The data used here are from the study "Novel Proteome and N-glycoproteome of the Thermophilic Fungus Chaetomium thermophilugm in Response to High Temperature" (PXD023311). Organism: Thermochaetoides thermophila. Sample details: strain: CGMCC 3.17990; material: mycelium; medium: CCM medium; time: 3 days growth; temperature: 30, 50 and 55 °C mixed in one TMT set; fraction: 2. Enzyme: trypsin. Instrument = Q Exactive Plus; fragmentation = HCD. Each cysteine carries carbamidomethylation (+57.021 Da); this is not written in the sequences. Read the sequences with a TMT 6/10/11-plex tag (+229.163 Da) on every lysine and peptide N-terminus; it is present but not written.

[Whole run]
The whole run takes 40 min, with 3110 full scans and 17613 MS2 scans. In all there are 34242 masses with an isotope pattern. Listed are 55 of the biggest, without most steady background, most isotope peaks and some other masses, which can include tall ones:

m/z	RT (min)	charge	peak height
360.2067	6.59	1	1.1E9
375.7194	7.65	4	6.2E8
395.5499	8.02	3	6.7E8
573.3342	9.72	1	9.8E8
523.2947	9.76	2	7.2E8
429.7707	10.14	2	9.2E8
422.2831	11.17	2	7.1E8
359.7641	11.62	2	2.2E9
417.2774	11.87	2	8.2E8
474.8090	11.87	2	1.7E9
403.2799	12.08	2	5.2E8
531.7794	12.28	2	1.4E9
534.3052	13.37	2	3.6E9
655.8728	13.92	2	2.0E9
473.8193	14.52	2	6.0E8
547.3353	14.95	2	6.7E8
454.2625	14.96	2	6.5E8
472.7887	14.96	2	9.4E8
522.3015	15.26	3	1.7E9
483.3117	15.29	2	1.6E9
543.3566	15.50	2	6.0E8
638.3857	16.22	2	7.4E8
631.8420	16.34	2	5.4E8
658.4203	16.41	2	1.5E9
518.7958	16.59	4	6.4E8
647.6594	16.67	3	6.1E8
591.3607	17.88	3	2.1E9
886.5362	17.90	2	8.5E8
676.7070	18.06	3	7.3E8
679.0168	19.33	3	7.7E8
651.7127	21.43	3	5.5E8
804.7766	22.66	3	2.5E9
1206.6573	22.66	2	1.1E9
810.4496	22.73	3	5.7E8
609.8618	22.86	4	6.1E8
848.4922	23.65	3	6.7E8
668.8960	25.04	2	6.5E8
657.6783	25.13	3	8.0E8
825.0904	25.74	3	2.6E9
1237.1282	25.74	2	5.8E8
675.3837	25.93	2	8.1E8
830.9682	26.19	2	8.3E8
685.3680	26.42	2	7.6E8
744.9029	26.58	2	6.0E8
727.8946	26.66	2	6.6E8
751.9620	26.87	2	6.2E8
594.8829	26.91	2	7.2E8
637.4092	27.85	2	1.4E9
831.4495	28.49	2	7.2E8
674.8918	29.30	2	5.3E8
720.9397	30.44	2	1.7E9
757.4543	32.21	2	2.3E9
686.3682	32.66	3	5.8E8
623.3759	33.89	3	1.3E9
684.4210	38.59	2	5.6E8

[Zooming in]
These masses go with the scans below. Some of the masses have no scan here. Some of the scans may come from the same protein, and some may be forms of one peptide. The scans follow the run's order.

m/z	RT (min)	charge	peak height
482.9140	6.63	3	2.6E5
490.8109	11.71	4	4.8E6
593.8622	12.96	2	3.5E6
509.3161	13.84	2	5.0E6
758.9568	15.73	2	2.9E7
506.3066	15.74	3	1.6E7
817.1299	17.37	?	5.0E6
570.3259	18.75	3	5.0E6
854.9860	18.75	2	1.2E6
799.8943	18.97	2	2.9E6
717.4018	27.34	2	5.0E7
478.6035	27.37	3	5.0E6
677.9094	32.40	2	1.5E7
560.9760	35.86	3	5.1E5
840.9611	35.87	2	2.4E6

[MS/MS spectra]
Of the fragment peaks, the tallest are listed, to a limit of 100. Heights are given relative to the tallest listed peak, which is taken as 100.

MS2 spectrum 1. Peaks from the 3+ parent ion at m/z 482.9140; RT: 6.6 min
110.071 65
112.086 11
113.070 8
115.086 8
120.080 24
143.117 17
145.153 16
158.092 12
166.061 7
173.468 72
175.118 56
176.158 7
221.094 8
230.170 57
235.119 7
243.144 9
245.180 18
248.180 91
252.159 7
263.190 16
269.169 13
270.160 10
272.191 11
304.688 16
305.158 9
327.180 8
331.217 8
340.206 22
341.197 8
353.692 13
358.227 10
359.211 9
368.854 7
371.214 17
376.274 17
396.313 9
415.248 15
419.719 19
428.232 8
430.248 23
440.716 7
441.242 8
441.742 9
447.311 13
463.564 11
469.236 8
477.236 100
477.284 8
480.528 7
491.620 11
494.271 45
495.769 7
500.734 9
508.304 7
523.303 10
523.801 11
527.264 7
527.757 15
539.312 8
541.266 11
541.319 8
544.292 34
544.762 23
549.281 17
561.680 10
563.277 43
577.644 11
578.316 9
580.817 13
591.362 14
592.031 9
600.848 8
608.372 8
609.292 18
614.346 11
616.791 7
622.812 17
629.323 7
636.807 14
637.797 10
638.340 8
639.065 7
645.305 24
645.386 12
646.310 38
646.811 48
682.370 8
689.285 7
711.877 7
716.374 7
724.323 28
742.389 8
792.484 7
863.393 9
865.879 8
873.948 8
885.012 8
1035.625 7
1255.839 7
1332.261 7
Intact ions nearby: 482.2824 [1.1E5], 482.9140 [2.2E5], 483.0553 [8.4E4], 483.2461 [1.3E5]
Top hit: EAHRDDTAFR - 0.99
Peak identities: 477.24 (b6++), 110.07 (H immonium), 230.17 (intact tag), 175.12 (y1+), 494.27 (y4+), 563.28 (b8++), 724.32 (y6+), 120.08 (F immonium), 430.25 (b2+), 544.76 (y9++), 419.72 (b5++), 609.29 (y5+), 527.76 (b7++), 636.81 (b9++), 353.69 (b4-NH3++), 158.09 (y1-NH3+), 112.09 (R-NH3 immonium), 359.21 (b1+), 863.39 (y7-NH3+), 500.73 (y8-NH3++), 539.31 (a3+), 331.22 (a1+), 440.72 (y7++)

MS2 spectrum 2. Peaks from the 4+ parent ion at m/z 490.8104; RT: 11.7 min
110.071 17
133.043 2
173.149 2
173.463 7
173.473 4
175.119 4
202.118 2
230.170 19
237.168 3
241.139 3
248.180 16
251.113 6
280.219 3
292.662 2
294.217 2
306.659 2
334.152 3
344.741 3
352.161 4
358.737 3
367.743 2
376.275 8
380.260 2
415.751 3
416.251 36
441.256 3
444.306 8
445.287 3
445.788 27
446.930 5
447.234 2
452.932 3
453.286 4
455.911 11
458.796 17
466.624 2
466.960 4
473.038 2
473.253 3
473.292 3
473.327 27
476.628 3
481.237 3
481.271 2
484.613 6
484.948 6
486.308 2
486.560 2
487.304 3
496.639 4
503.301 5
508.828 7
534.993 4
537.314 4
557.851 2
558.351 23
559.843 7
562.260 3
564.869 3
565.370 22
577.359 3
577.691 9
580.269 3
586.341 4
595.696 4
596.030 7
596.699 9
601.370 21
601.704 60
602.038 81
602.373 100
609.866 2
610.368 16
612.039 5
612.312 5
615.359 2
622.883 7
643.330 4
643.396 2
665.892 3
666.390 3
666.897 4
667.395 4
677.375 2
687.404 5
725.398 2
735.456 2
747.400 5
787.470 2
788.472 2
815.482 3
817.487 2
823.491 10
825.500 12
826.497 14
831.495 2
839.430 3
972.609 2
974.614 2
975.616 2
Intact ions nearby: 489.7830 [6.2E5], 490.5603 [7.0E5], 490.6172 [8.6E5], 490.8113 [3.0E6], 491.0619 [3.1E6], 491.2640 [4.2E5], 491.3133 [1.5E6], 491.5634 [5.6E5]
Top hit: KEDIEGKPK - 0.99
Peak identities: 416.25 (b3++), 473.33 (y2+), 565.37 (y6++), 230.17 (intact tag), 376.28 (y1+), 444.31 (y4++), 508.83 (y5++), 622.88 (y7++), 687.40 (y8++), 537.31 (b5++), 496.64 (b7+++), 358.74 (b2++), 237.17 (y2++), 486.31 (prec-H2O++++), 486.56 (prec-H2O++++ iso1), 294.22 (b1++), 735.46 (b7-H2O++), 831.50 (b3+)

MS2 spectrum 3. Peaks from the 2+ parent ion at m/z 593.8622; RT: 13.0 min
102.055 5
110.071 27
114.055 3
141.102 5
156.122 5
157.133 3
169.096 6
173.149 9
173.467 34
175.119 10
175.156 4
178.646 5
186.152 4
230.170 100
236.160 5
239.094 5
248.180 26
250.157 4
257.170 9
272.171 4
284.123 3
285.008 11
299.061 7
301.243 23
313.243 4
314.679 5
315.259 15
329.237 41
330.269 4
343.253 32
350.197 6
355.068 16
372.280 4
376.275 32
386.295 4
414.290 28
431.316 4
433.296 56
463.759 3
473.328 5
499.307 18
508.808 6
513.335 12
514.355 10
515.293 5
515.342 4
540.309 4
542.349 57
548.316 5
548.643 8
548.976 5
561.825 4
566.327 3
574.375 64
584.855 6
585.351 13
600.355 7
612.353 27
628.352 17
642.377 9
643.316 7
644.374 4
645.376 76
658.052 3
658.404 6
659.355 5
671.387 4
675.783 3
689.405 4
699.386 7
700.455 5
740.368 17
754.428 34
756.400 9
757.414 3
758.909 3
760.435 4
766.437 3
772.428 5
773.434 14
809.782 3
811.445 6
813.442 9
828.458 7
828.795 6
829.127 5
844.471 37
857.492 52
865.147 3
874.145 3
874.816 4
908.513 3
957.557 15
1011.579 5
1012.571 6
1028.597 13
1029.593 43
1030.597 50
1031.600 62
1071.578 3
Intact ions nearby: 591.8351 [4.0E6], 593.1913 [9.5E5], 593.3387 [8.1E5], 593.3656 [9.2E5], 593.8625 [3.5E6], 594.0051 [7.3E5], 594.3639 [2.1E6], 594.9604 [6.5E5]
Top hit: LAQPDGK - 0.99
Peak identities: 230.17 (intact tag), 645.38 (y4+), 542.35 (b3+), 433.30 (y2+), 844.47 (y6+), 754.43 (b5+), 343.25 (b1+), 376.28 (y1+), 414.29 (b2+), 628.35 (y4-NH3+), 315.26 (a1+), 773.43 (y5+), 585.35 (prec-NH3++), 514.36 (a3+), 756.40 (y5-NH3+), 811.45 (b6+), 584.86 (prec-H2O++), 314.68 (y4-NH3++), 386.30 (a2+)
Another precursor seems to contribute: VPADPTK/2 at m/z 593.37, with 574.38 (y3+), 612.35 (b4+), 689.41 (y4+), 760.44 (y5+), 857.49 (y6+)

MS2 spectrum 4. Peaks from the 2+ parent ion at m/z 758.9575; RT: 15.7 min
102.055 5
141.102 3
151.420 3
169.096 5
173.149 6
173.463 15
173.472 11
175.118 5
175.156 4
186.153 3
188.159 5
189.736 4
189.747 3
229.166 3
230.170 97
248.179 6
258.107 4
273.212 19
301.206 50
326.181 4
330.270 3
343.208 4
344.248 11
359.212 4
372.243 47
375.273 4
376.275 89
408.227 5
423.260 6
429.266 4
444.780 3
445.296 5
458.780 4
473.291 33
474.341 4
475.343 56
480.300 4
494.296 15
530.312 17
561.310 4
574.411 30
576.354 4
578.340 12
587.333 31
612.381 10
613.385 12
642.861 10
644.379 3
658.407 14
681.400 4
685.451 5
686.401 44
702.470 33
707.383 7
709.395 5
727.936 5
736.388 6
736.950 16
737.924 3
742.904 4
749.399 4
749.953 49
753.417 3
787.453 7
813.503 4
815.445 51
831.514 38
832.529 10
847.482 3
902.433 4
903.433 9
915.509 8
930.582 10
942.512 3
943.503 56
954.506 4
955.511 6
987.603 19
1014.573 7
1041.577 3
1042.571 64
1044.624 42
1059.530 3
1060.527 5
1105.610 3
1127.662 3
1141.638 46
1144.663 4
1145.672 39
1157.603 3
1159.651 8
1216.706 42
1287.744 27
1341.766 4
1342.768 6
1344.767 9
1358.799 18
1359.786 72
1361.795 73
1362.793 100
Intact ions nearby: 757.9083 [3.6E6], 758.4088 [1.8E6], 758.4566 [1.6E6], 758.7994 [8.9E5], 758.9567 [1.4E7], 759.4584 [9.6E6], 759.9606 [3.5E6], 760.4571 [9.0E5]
Top hit: AATGGVEQVVK - 0.99
Peak identities: 230.17 (intact tag), 376.28 (y1+), 1042.57 (b9+), 475.34 (y2+), 943.50 (b8+), 815.45 (b7+), 301.21 (b1+), 749.95 (prec-H2O++), 372.24 (b2+), 1141.64 (b10+), 686.40 (b6+), 1216.71 (y10+), 1044.62 (y8+), 1145.67 (y9+), 831.51 (y5+), 473.29 (b3+), 702.47 (y4+), 587.33 (b5+), 574.41 (y3+), 987.60 (y7+), 273.21 (a1+), 530.31 (b4+), 658.41 (a6+), 344.25 (a2+), 930.58 (y6+), 915.51 (a8+), 1014.57 (a9+), 787.45 (a7+), 102.06 (E immonium), 445.30 (a3+), 258.11 (int(EQ)), 813.50 (y5-H2O+), 1127.66 (y9-H2O+)
Another precursor seems to contribute: ETTPEDVGIPAR/2 at m/z 757.40, with 175.12 (y1+), 343.21 (y3+), 561.31 (b3+), 612.38 (y6+), 902.43 (b6+)

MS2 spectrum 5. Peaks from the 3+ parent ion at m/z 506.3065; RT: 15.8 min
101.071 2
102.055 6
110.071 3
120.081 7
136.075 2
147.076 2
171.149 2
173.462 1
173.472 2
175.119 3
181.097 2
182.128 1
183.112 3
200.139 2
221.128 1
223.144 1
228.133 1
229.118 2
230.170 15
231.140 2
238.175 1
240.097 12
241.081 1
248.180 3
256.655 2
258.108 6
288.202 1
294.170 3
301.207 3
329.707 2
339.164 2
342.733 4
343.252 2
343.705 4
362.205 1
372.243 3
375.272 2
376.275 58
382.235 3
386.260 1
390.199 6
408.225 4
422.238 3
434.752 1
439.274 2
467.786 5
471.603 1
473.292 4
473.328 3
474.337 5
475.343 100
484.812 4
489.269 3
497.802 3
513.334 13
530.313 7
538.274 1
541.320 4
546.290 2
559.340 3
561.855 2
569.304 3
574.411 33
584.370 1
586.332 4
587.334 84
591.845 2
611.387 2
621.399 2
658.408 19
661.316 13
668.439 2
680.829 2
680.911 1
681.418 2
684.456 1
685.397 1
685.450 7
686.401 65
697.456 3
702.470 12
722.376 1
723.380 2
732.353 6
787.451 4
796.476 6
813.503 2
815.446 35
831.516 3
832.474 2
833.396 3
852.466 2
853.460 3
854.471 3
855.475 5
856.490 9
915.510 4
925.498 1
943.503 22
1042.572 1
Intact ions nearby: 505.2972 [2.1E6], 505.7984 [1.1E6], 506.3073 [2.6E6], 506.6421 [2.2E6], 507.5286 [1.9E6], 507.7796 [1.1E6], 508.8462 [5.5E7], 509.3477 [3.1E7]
The same neutral mass as scan 4, in a different charge state and at about the same time. Recurring here: that scan's b7+, b8+, b9+, y1+, y2+, y3+, y4+ and y5+.
Top hit: AATGGVEQVVK - 0.99
Peak identities: 475.34 (y2+), 587.33 (b5+), 686.40 (b6+), 376.28 (y1+), 815.45 (b7+), 574.41 (y3+), 943.50 (b8+), 658.41 (a6+), 230.17 (intact tag), 240.10 (int(EQ-H2O)), 702.47 (y4+), 530.31 (b4+), 102.06 (E immonium), 258.11 (int(EQ)), 787.45 (a7+), 473.29 (b3+), 915.51 (a8+), 372.24 (b2+), 831.52 (y5+), 559.34 (a5+), 301.21 (b1+), 229.12 (int(VE)), 813.50 (y5-H2O+), 200.14 (int(QV-CO)), 101.07 (Q immonium), 238.18 (y2++), 684.46 (y4-H2O+), 228.13 (int(QV)), 925.50 (b8-H2O+), 1042.57 (b9+)

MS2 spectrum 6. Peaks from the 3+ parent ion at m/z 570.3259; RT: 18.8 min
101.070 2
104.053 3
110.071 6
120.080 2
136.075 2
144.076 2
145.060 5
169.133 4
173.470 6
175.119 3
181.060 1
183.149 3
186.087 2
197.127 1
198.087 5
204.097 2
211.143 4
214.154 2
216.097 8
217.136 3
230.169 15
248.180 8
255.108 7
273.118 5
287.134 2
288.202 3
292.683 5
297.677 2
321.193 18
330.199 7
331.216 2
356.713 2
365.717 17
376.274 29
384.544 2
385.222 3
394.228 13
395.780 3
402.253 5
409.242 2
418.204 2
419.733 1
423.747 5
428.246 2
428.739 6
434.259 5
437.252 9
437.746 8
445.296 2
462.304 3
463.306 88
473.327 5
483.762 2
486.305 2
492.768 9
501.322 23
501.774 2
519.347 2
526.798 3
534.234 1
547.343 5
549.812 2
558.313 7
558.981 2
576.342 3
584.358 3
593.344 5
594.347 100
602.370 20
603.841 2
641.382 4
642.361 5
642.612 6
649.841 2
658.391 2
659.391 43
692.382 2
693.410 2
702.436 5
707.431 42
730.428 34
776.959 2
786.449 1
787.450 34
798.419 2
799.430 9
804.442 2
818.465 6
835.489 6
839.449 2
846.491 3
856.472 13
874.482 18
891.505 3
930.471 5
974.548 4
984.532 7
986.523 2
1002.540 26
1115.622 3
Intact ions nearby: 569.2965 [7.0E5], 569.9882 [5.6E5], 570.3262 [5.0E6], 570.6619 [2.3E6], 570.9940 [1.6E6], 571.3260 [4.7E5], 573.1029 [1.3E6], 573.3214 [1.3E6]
Top hit: TAVTGAGSQLMSK - 0.99
Peak identities: 594.35 (y3+), 463.31 (y2+), 659.39 (b5+), 707.43 (y4+), 730.43 (b6+), 787.45 (b7+), 376.27 (y1+), 1002.54 (b9+), 501.32 (b3+), 602.37 (b4+), 874.48 (b8+), 230.17 (intact tag), 856.47 (b8-H2O+), 216.10 (int(SQ)), 255.11 (int(GSQ-H2O)), 984.53 (b9-H2O+), 818.47 (y5-NH3+), 835.49 (y5+), 198.09 (int(SQ-H2O)), 273.12 (int(GSQ)), 402.25 (b2+), 702.44 (a6+), 473.33 (a3+), 145.06 (int(GS)), 641.38 (b5-H2O+), 974.55 (a9+), 1115.62 (b10+), 584.36 (b4-H2O+), 846.49 (a8+), 104.05 (M immonium), 331.22 (b1+), 186.09 (int(GAG)), 297.68 (y3++), 445.30 (y2-H2O+), 101.07 (Q immonium), 409.24 (y5-H2O++), 287.13 (int(TGAG))

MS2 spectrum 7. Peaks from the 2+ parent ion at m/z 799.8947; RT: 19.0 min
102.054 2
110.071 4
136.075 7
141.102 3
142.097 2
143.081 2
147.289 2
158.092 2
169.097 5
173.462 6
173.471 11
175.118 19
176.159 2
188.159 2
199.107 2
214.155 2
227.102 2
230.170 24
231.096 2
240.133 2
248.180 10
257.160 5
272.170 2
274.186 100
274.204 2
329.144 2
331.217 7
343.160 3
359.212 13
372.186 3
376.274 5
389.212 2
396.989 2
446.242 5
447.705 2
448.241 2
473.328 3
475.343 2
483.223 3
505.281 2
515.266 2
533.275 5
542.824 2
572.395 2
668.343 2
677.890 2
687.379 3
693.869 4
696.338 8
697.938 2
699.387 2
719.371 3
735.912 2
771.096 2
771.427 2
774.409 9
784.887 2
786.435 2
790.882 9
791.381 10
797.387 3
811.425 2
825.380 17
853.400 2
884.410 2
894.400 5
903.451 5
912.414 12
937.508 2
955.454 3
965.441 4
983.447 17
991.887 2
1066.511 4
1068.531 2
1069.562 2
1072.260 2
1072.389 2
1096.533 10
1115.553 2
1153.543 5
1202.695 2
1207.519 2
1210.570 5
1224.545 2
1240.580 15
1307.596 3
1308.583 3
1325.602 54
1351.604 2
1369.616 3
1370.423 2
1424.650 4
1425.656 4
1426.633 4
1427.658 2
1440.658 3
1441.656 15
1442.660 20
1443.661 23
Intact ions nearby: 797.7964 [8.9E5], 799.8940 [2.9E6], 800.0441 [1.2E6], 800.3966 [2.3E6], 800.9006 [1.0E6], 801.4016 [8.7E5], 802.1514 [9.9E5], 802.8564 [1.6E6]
Top hit: ESSYESALNDVR - 0.99
Peak identities: 274.19 (y2+), 1325.60 (b10+), 230.17 (intact tag), 175.12 (y1+), 825.38 (b5+), 983.45 (b7+), 1240.58 (y11+), 359.21 (b1+), 912.41 (b6+), 791.38 (prec-NH3++), 1096.53 (b8+), 774.41 (y7+), 790.88 (prec-H2O++), 696.34 (b4+), 136.08 (Y immonium), 331.22 (a1+), 1210.57 (b9+), 446.24 (b2+), 257.16 (y2-NH3+), 533.28 (b3+), 1153.54 (y10+), 903.45 (y8+), 894.40 (b6-H2O+), 1066.51 (y9+), 965.44 (b7-H2O+), 1308.58 (b10-NH3+), 955.45 (a7+), 797.39 (a5+), 687.38 (y6+), 1307.60 (b10-H2O+), 343.16 (int(LND)), 372.19 (y3-NH3+), 668.34 (a4+), 158.09 (y1-NH3+), 505.28 (a3+), 1068.53 (a8+), 389.21 (y3+), 102.05 (E immonium), 515.27 (b3-H2O+), 329.14 (int(NDV))

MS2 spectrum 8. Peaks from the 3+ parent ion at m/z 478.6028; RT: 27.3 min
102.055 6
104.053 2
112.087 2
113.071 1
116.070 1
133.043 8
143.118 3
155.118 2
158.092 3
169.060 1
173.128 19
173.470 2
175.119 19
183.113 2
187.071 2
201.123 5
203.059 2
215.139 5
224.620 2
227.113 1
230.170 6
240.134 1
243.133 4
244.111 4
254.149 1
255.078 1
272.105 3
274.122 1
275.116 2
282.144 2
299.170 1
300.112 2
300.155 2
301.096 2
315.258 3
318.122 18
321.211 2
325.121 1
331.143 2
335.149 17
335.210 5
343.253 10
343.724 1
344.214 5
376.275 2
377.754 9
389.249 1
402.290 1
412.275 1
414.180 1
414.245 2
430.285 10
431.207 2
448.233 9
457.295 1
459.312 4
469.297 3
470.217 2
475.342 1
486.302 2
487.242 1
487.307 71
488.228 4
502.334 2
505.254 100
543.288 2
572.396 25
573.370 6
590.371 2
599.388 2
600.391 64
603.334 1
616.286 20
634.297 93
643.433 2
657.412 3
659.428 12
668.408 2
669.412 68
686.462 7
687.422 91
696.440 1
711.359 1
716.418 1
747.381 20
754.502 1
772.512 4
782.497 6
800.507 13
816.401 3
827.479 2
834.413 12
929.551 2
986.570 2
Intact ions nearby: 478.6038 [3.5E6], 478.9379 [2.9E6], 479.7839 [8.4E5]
Top hit: LSGLSLEGLCR - 0.99
Peak identities: 505.25 (y4+), 634.30 (y5+), 687.42 (b5+), 487.31 (b3+), 669.41 (b5-H2O+), 600.39 (b4+), 572.40 (a4+), 616.29 (y5-H2O+), 747.38 (y6+), 173.13 (int(LS-CO)), 175.12 (y1+), 318.12 (y2-NH3+), 335.15 (y2+), 800.51 (b6+), 834.41 (y7+), 659.43 (a5+), 430.29 (b2+), 343.25 (b1+), 448.23 (y3+), 133.04 (C(cam) immonium), 102.06 (E immonium), 782.50 (b6-H2O+), 230.17 (intact tag), 215.14 (int(LE-CO)), 201.12 (int(LS)), 243.13 (int(LE)), 459.31 (a3+), 772.51 (a6+), 488.23 (y4-NH3+), 158.09 (y1-NH3+), 315.26 (a1+), 469.30 (b3-H2O+), 816.40 (y7-H2O+), 986.57 (b8+), 331.14 (int(GLC)), 300.16 (int(LEG)), 431.21 (y3-NH3+), 224.62 (y3++), 112.09 (R-NH3 immonium), 282.14 (int(LEG-H2O)), 929.55 (b7+), 183.11 (int(LS-H2O)), 187.07 (int(EG)), 412.28 (b2-H2O+), 487.24 (y4-H2O+), 169.06 (int(EG-H2O)), 402.29 (a2+), 274.12 (int(LC))

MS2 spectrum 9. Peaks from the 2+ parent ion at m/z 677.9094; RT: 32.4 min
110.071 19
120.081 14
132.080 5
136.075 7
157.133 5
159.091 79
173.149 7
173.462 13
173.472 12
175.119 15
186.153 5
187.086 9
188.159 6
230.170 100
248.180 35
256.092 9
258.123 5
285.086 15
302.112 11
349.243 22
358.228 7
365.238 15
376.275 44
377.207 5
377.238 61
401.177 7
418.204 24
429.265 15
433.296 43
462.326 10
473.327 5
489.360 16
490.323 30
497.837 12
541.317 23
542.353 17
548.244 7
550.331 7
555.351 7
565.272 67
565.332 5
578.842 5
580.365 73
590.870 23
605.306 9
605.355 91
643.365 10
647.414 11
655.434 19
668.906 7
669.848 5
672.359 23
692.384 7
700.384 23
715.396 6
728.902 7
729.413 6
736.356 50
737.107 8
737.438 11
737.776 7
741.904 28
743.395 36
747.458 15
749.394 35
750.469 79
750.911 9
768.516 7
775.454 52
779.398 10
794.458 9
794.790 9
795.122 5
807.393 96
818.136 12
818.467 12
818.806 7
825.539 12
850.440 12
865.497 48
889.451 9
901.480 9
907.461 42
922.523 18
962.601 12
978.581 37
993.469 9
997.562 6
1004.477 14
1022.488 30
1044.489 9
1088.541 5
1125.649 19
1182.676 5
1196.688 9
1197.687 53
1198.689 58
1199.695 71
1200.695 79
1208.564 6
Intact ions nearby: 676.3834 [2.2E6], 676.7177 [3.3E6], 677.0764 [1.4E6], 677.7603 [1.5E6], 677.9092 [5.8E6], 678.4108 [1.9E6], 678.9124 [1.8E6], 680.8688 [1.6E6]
Top hit: FIDAVFGK - 0.99
Peak identities: 230.17 (intact tag), 605.36 (b3+), 750.47 (y5+), 580.37 (y3+), 377.24 (b1+), 775.45 (b5+), 865.50 (y6+), 376.28 (y1+), 433.30 (y2+), 978.58 (y7+), 490.32 (b2+), 349.24 (a1+), 922.52 (b6+), 747.46 (a5+), 120.08 (F immonium), 462.33 (a2+), 668.91 (prec-H2O++)

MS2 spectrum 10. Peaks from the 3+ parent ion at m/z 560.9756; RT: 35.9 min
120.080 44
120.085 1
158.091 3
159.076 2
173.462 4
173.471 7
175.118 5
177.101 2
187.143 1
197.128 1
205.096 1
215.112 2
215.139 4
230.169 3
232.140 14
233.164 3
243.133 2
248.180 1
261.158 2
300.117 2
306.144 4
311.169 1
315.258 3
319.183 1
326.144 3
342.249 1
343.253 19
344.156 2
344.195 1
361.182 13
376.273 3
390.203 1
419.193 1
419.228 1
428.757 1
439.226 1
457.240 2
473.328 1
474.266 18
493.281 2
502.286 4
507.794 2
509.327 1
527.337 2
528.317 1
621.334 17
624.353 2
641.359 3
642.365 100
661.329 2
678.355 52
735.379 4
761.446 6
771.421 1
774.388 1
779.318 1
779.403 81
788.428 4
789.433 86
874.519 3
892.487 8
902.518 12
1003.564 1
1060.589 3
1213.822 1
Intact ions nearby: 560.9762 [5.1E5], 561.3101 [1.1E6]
Top hit: LPSN[+0.9840]FITGFLEGR - 0.99
Peak identities: 642.37 (b4+), 789.43 (b5+), 779.40 (y7+), 678.36 (y6+), 120.08 (F immonium), 343.25 (b1+), 474.27 (y4+), 621.33 (y5+), 232.14 (y2+), 361.18 (y3+), 902.52 (b6+), 892.49 (y8+), 175.12 (y1+), 306.14 (int(TGF)), 215.14 (int(IT)), 1060.59 (b8+), 315.26 (a1+), 874.52 (a6+), 230.17 (intact tag), 158.09 (y1-NH3+), 233.16 (int(FI-CO)), 159.08 (int(TG)), 457.24 (y4-NH3+), 243.13 (int(LE)), 661.33 (y6-NH3+), 177.10 (int(GF-CO)), 215.11 (y2-NH3+), 261.16 (int(FI)), 344.16 (y3-NH3+), 624.35 (b4-H2O+), 300.12 (int(PSN[+0.9840])), 527.34 (b3+), 771.42 (b5-H2O+), 205.10 (int(GF)), 187.14 (int(IT-CO)), 509.33 (b3-H2O+), 197.13 (int(IT-H2O)), 1003.56 (b7+), 419.23 (int(FITG)), 311.17 (y5++), 390.20 (y7++)

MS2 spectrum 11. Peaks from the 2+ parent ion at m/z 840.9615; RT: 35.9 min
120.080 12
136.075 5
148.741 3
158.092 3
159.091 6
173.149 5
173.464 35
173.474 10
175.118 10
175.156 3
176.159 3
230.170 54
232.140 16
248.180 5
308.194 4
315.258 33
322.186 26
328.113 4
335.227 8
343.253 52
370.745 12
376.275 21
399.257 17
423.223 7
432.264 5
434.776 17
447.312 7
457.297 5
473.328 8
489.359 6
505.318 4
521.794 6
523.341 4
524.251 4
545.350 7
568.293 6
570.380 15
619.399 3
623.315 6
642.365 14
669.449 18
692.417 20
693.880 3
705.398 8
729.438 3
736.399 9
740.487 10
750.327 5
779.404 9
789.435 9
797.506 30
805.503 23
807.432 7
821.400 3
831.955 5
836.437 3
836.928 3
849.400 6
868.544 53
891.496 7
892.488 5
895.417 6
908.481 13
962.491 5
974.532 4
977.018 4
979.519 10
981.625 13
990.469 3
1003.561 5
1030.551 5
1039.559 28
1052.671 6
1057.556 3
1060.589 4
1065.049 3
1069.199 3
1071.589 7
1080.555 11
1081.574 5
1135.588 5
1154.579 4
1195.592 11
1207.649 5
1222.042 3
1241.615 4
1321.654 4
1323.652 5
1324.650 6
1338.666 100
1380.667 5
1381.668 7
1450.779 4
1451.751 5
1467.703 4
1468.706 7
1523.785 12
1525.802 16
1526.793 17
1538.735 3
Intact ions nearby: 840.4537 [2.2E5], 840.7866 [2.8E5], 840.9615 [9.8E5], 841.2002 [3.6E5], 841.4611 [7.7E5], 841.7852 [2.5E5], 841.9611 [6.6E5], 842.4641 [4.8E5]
The same neutral mass as scan 10, in a different charge state and at about the same time. The peaks in common include that scan's b4+, b5+, b7+, b8+, y1+, y2+, y7+ and y8+.
Top hit: LPSN[+0.9840]FITGFLEGR - 0.99
Peak identities: 1338.67 (y12+), 230.17 (intact tag), 343.25 (b1+), 315.26 (a1+), 1039.56 (y9+), 232.14 (y2+), 642.37 (b4+), 120.08 (F immonium), 175.12 (y1+), 779.40 (y7+), 789.44 (b5+), 1207.65 (b9+), 892.49 (y8+), 831.96 (prec-H2O++), 1003.56 (b7+), 1154.58 (y10+), 1321.65 (y12-NH3+), 1241.62 (y11+), 1060.59 (b8+), 158.09 (y1-NH3+)

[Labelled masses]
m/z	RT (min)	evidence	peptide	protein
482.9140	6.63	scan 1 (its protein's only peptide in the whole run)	EAHRDDTAFR	Pre-mRNA-splicing factor SYF2 (G0S5N3) (rests on one peptide)
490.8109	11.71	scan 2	KEDIEGKPK	Putative rho1 guanine nucleotide exchange factor (G0S1F9)
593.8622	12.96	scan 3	LAQPDGK	Putative GTPase-activating protein (G0S0C4)
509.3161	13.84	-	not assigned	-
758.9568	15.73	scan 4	AATGGVEQVVK	Large ribosomal subunit protein uL11m (G0S4L3)
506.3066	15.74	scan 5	AATGGVEQVVK	Large ribosomal subunit protein uL11m (G0S4L3)
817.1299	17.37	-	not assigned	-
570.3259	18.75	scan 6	TAVTGAGSQLMSK	Putative rho1 guanine nucleotide exchange factor (G0S1F9)
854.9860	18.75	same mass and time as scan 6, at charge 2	TAVTGAGSQLMSK	Putative rho1 guanine nucleotide exchange factor (G0S1F9)
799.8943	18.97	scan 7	ESSYESALNDVR	Putative GTPase-activating protein (G0S0C4)
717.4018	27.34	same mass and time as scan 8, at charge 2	LSGLSLEGLCR	Large ribosomal subunit protein uL11m (G0S4L3)
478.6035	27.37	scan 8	LSGLSLEGLCR	Large ribosomal subunit protein uL11m (G0S4L3)
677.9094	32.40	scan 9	FIDAVFGK	Putative rho1 guanine nucleotide exchange factor (G0S1F9)
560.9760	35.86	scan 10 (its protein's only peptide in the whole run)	LPSN[+0.9840]FITGFLEGR	NADH-ubiquinone oxidoreductase B14 subunit-like protein (G0S4Q3) (rests on one peptide)
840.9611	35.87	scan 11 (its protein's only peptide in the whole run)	LPSN[+0.9840]FITGFLEGR	NADH-ubiquinone oxidoreductase B14 subunit-like protein (G0S4Q3) (rests on one peptide)

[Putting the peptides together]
- Scans 2, 6 and 9: 3 peptides of Putative rho1 guanine nucleotide exchange factor (CTHT_0013450, G0S1F9, Chaetomium thermophilum). These scans cover residues 933-941, 991-998 and 1252-1264 of its 1742 residues.
- Scans 3 and 7: 2 peptides of Putative GTPase-activating protein (CTHT_0009520, G0S0C4, Chaetomium thermophilum). These scans cover residues 487-493 and 573-584 of its 1157 residues.
- Scans 4, 5 and 8: 2 peptides of Large ribosomal subunit protein uL11m (CTHT_0031410, G0S4L3, Chaetomium thermophilum). These scans cover residues 6-16 and 132-142 of its 157 residues.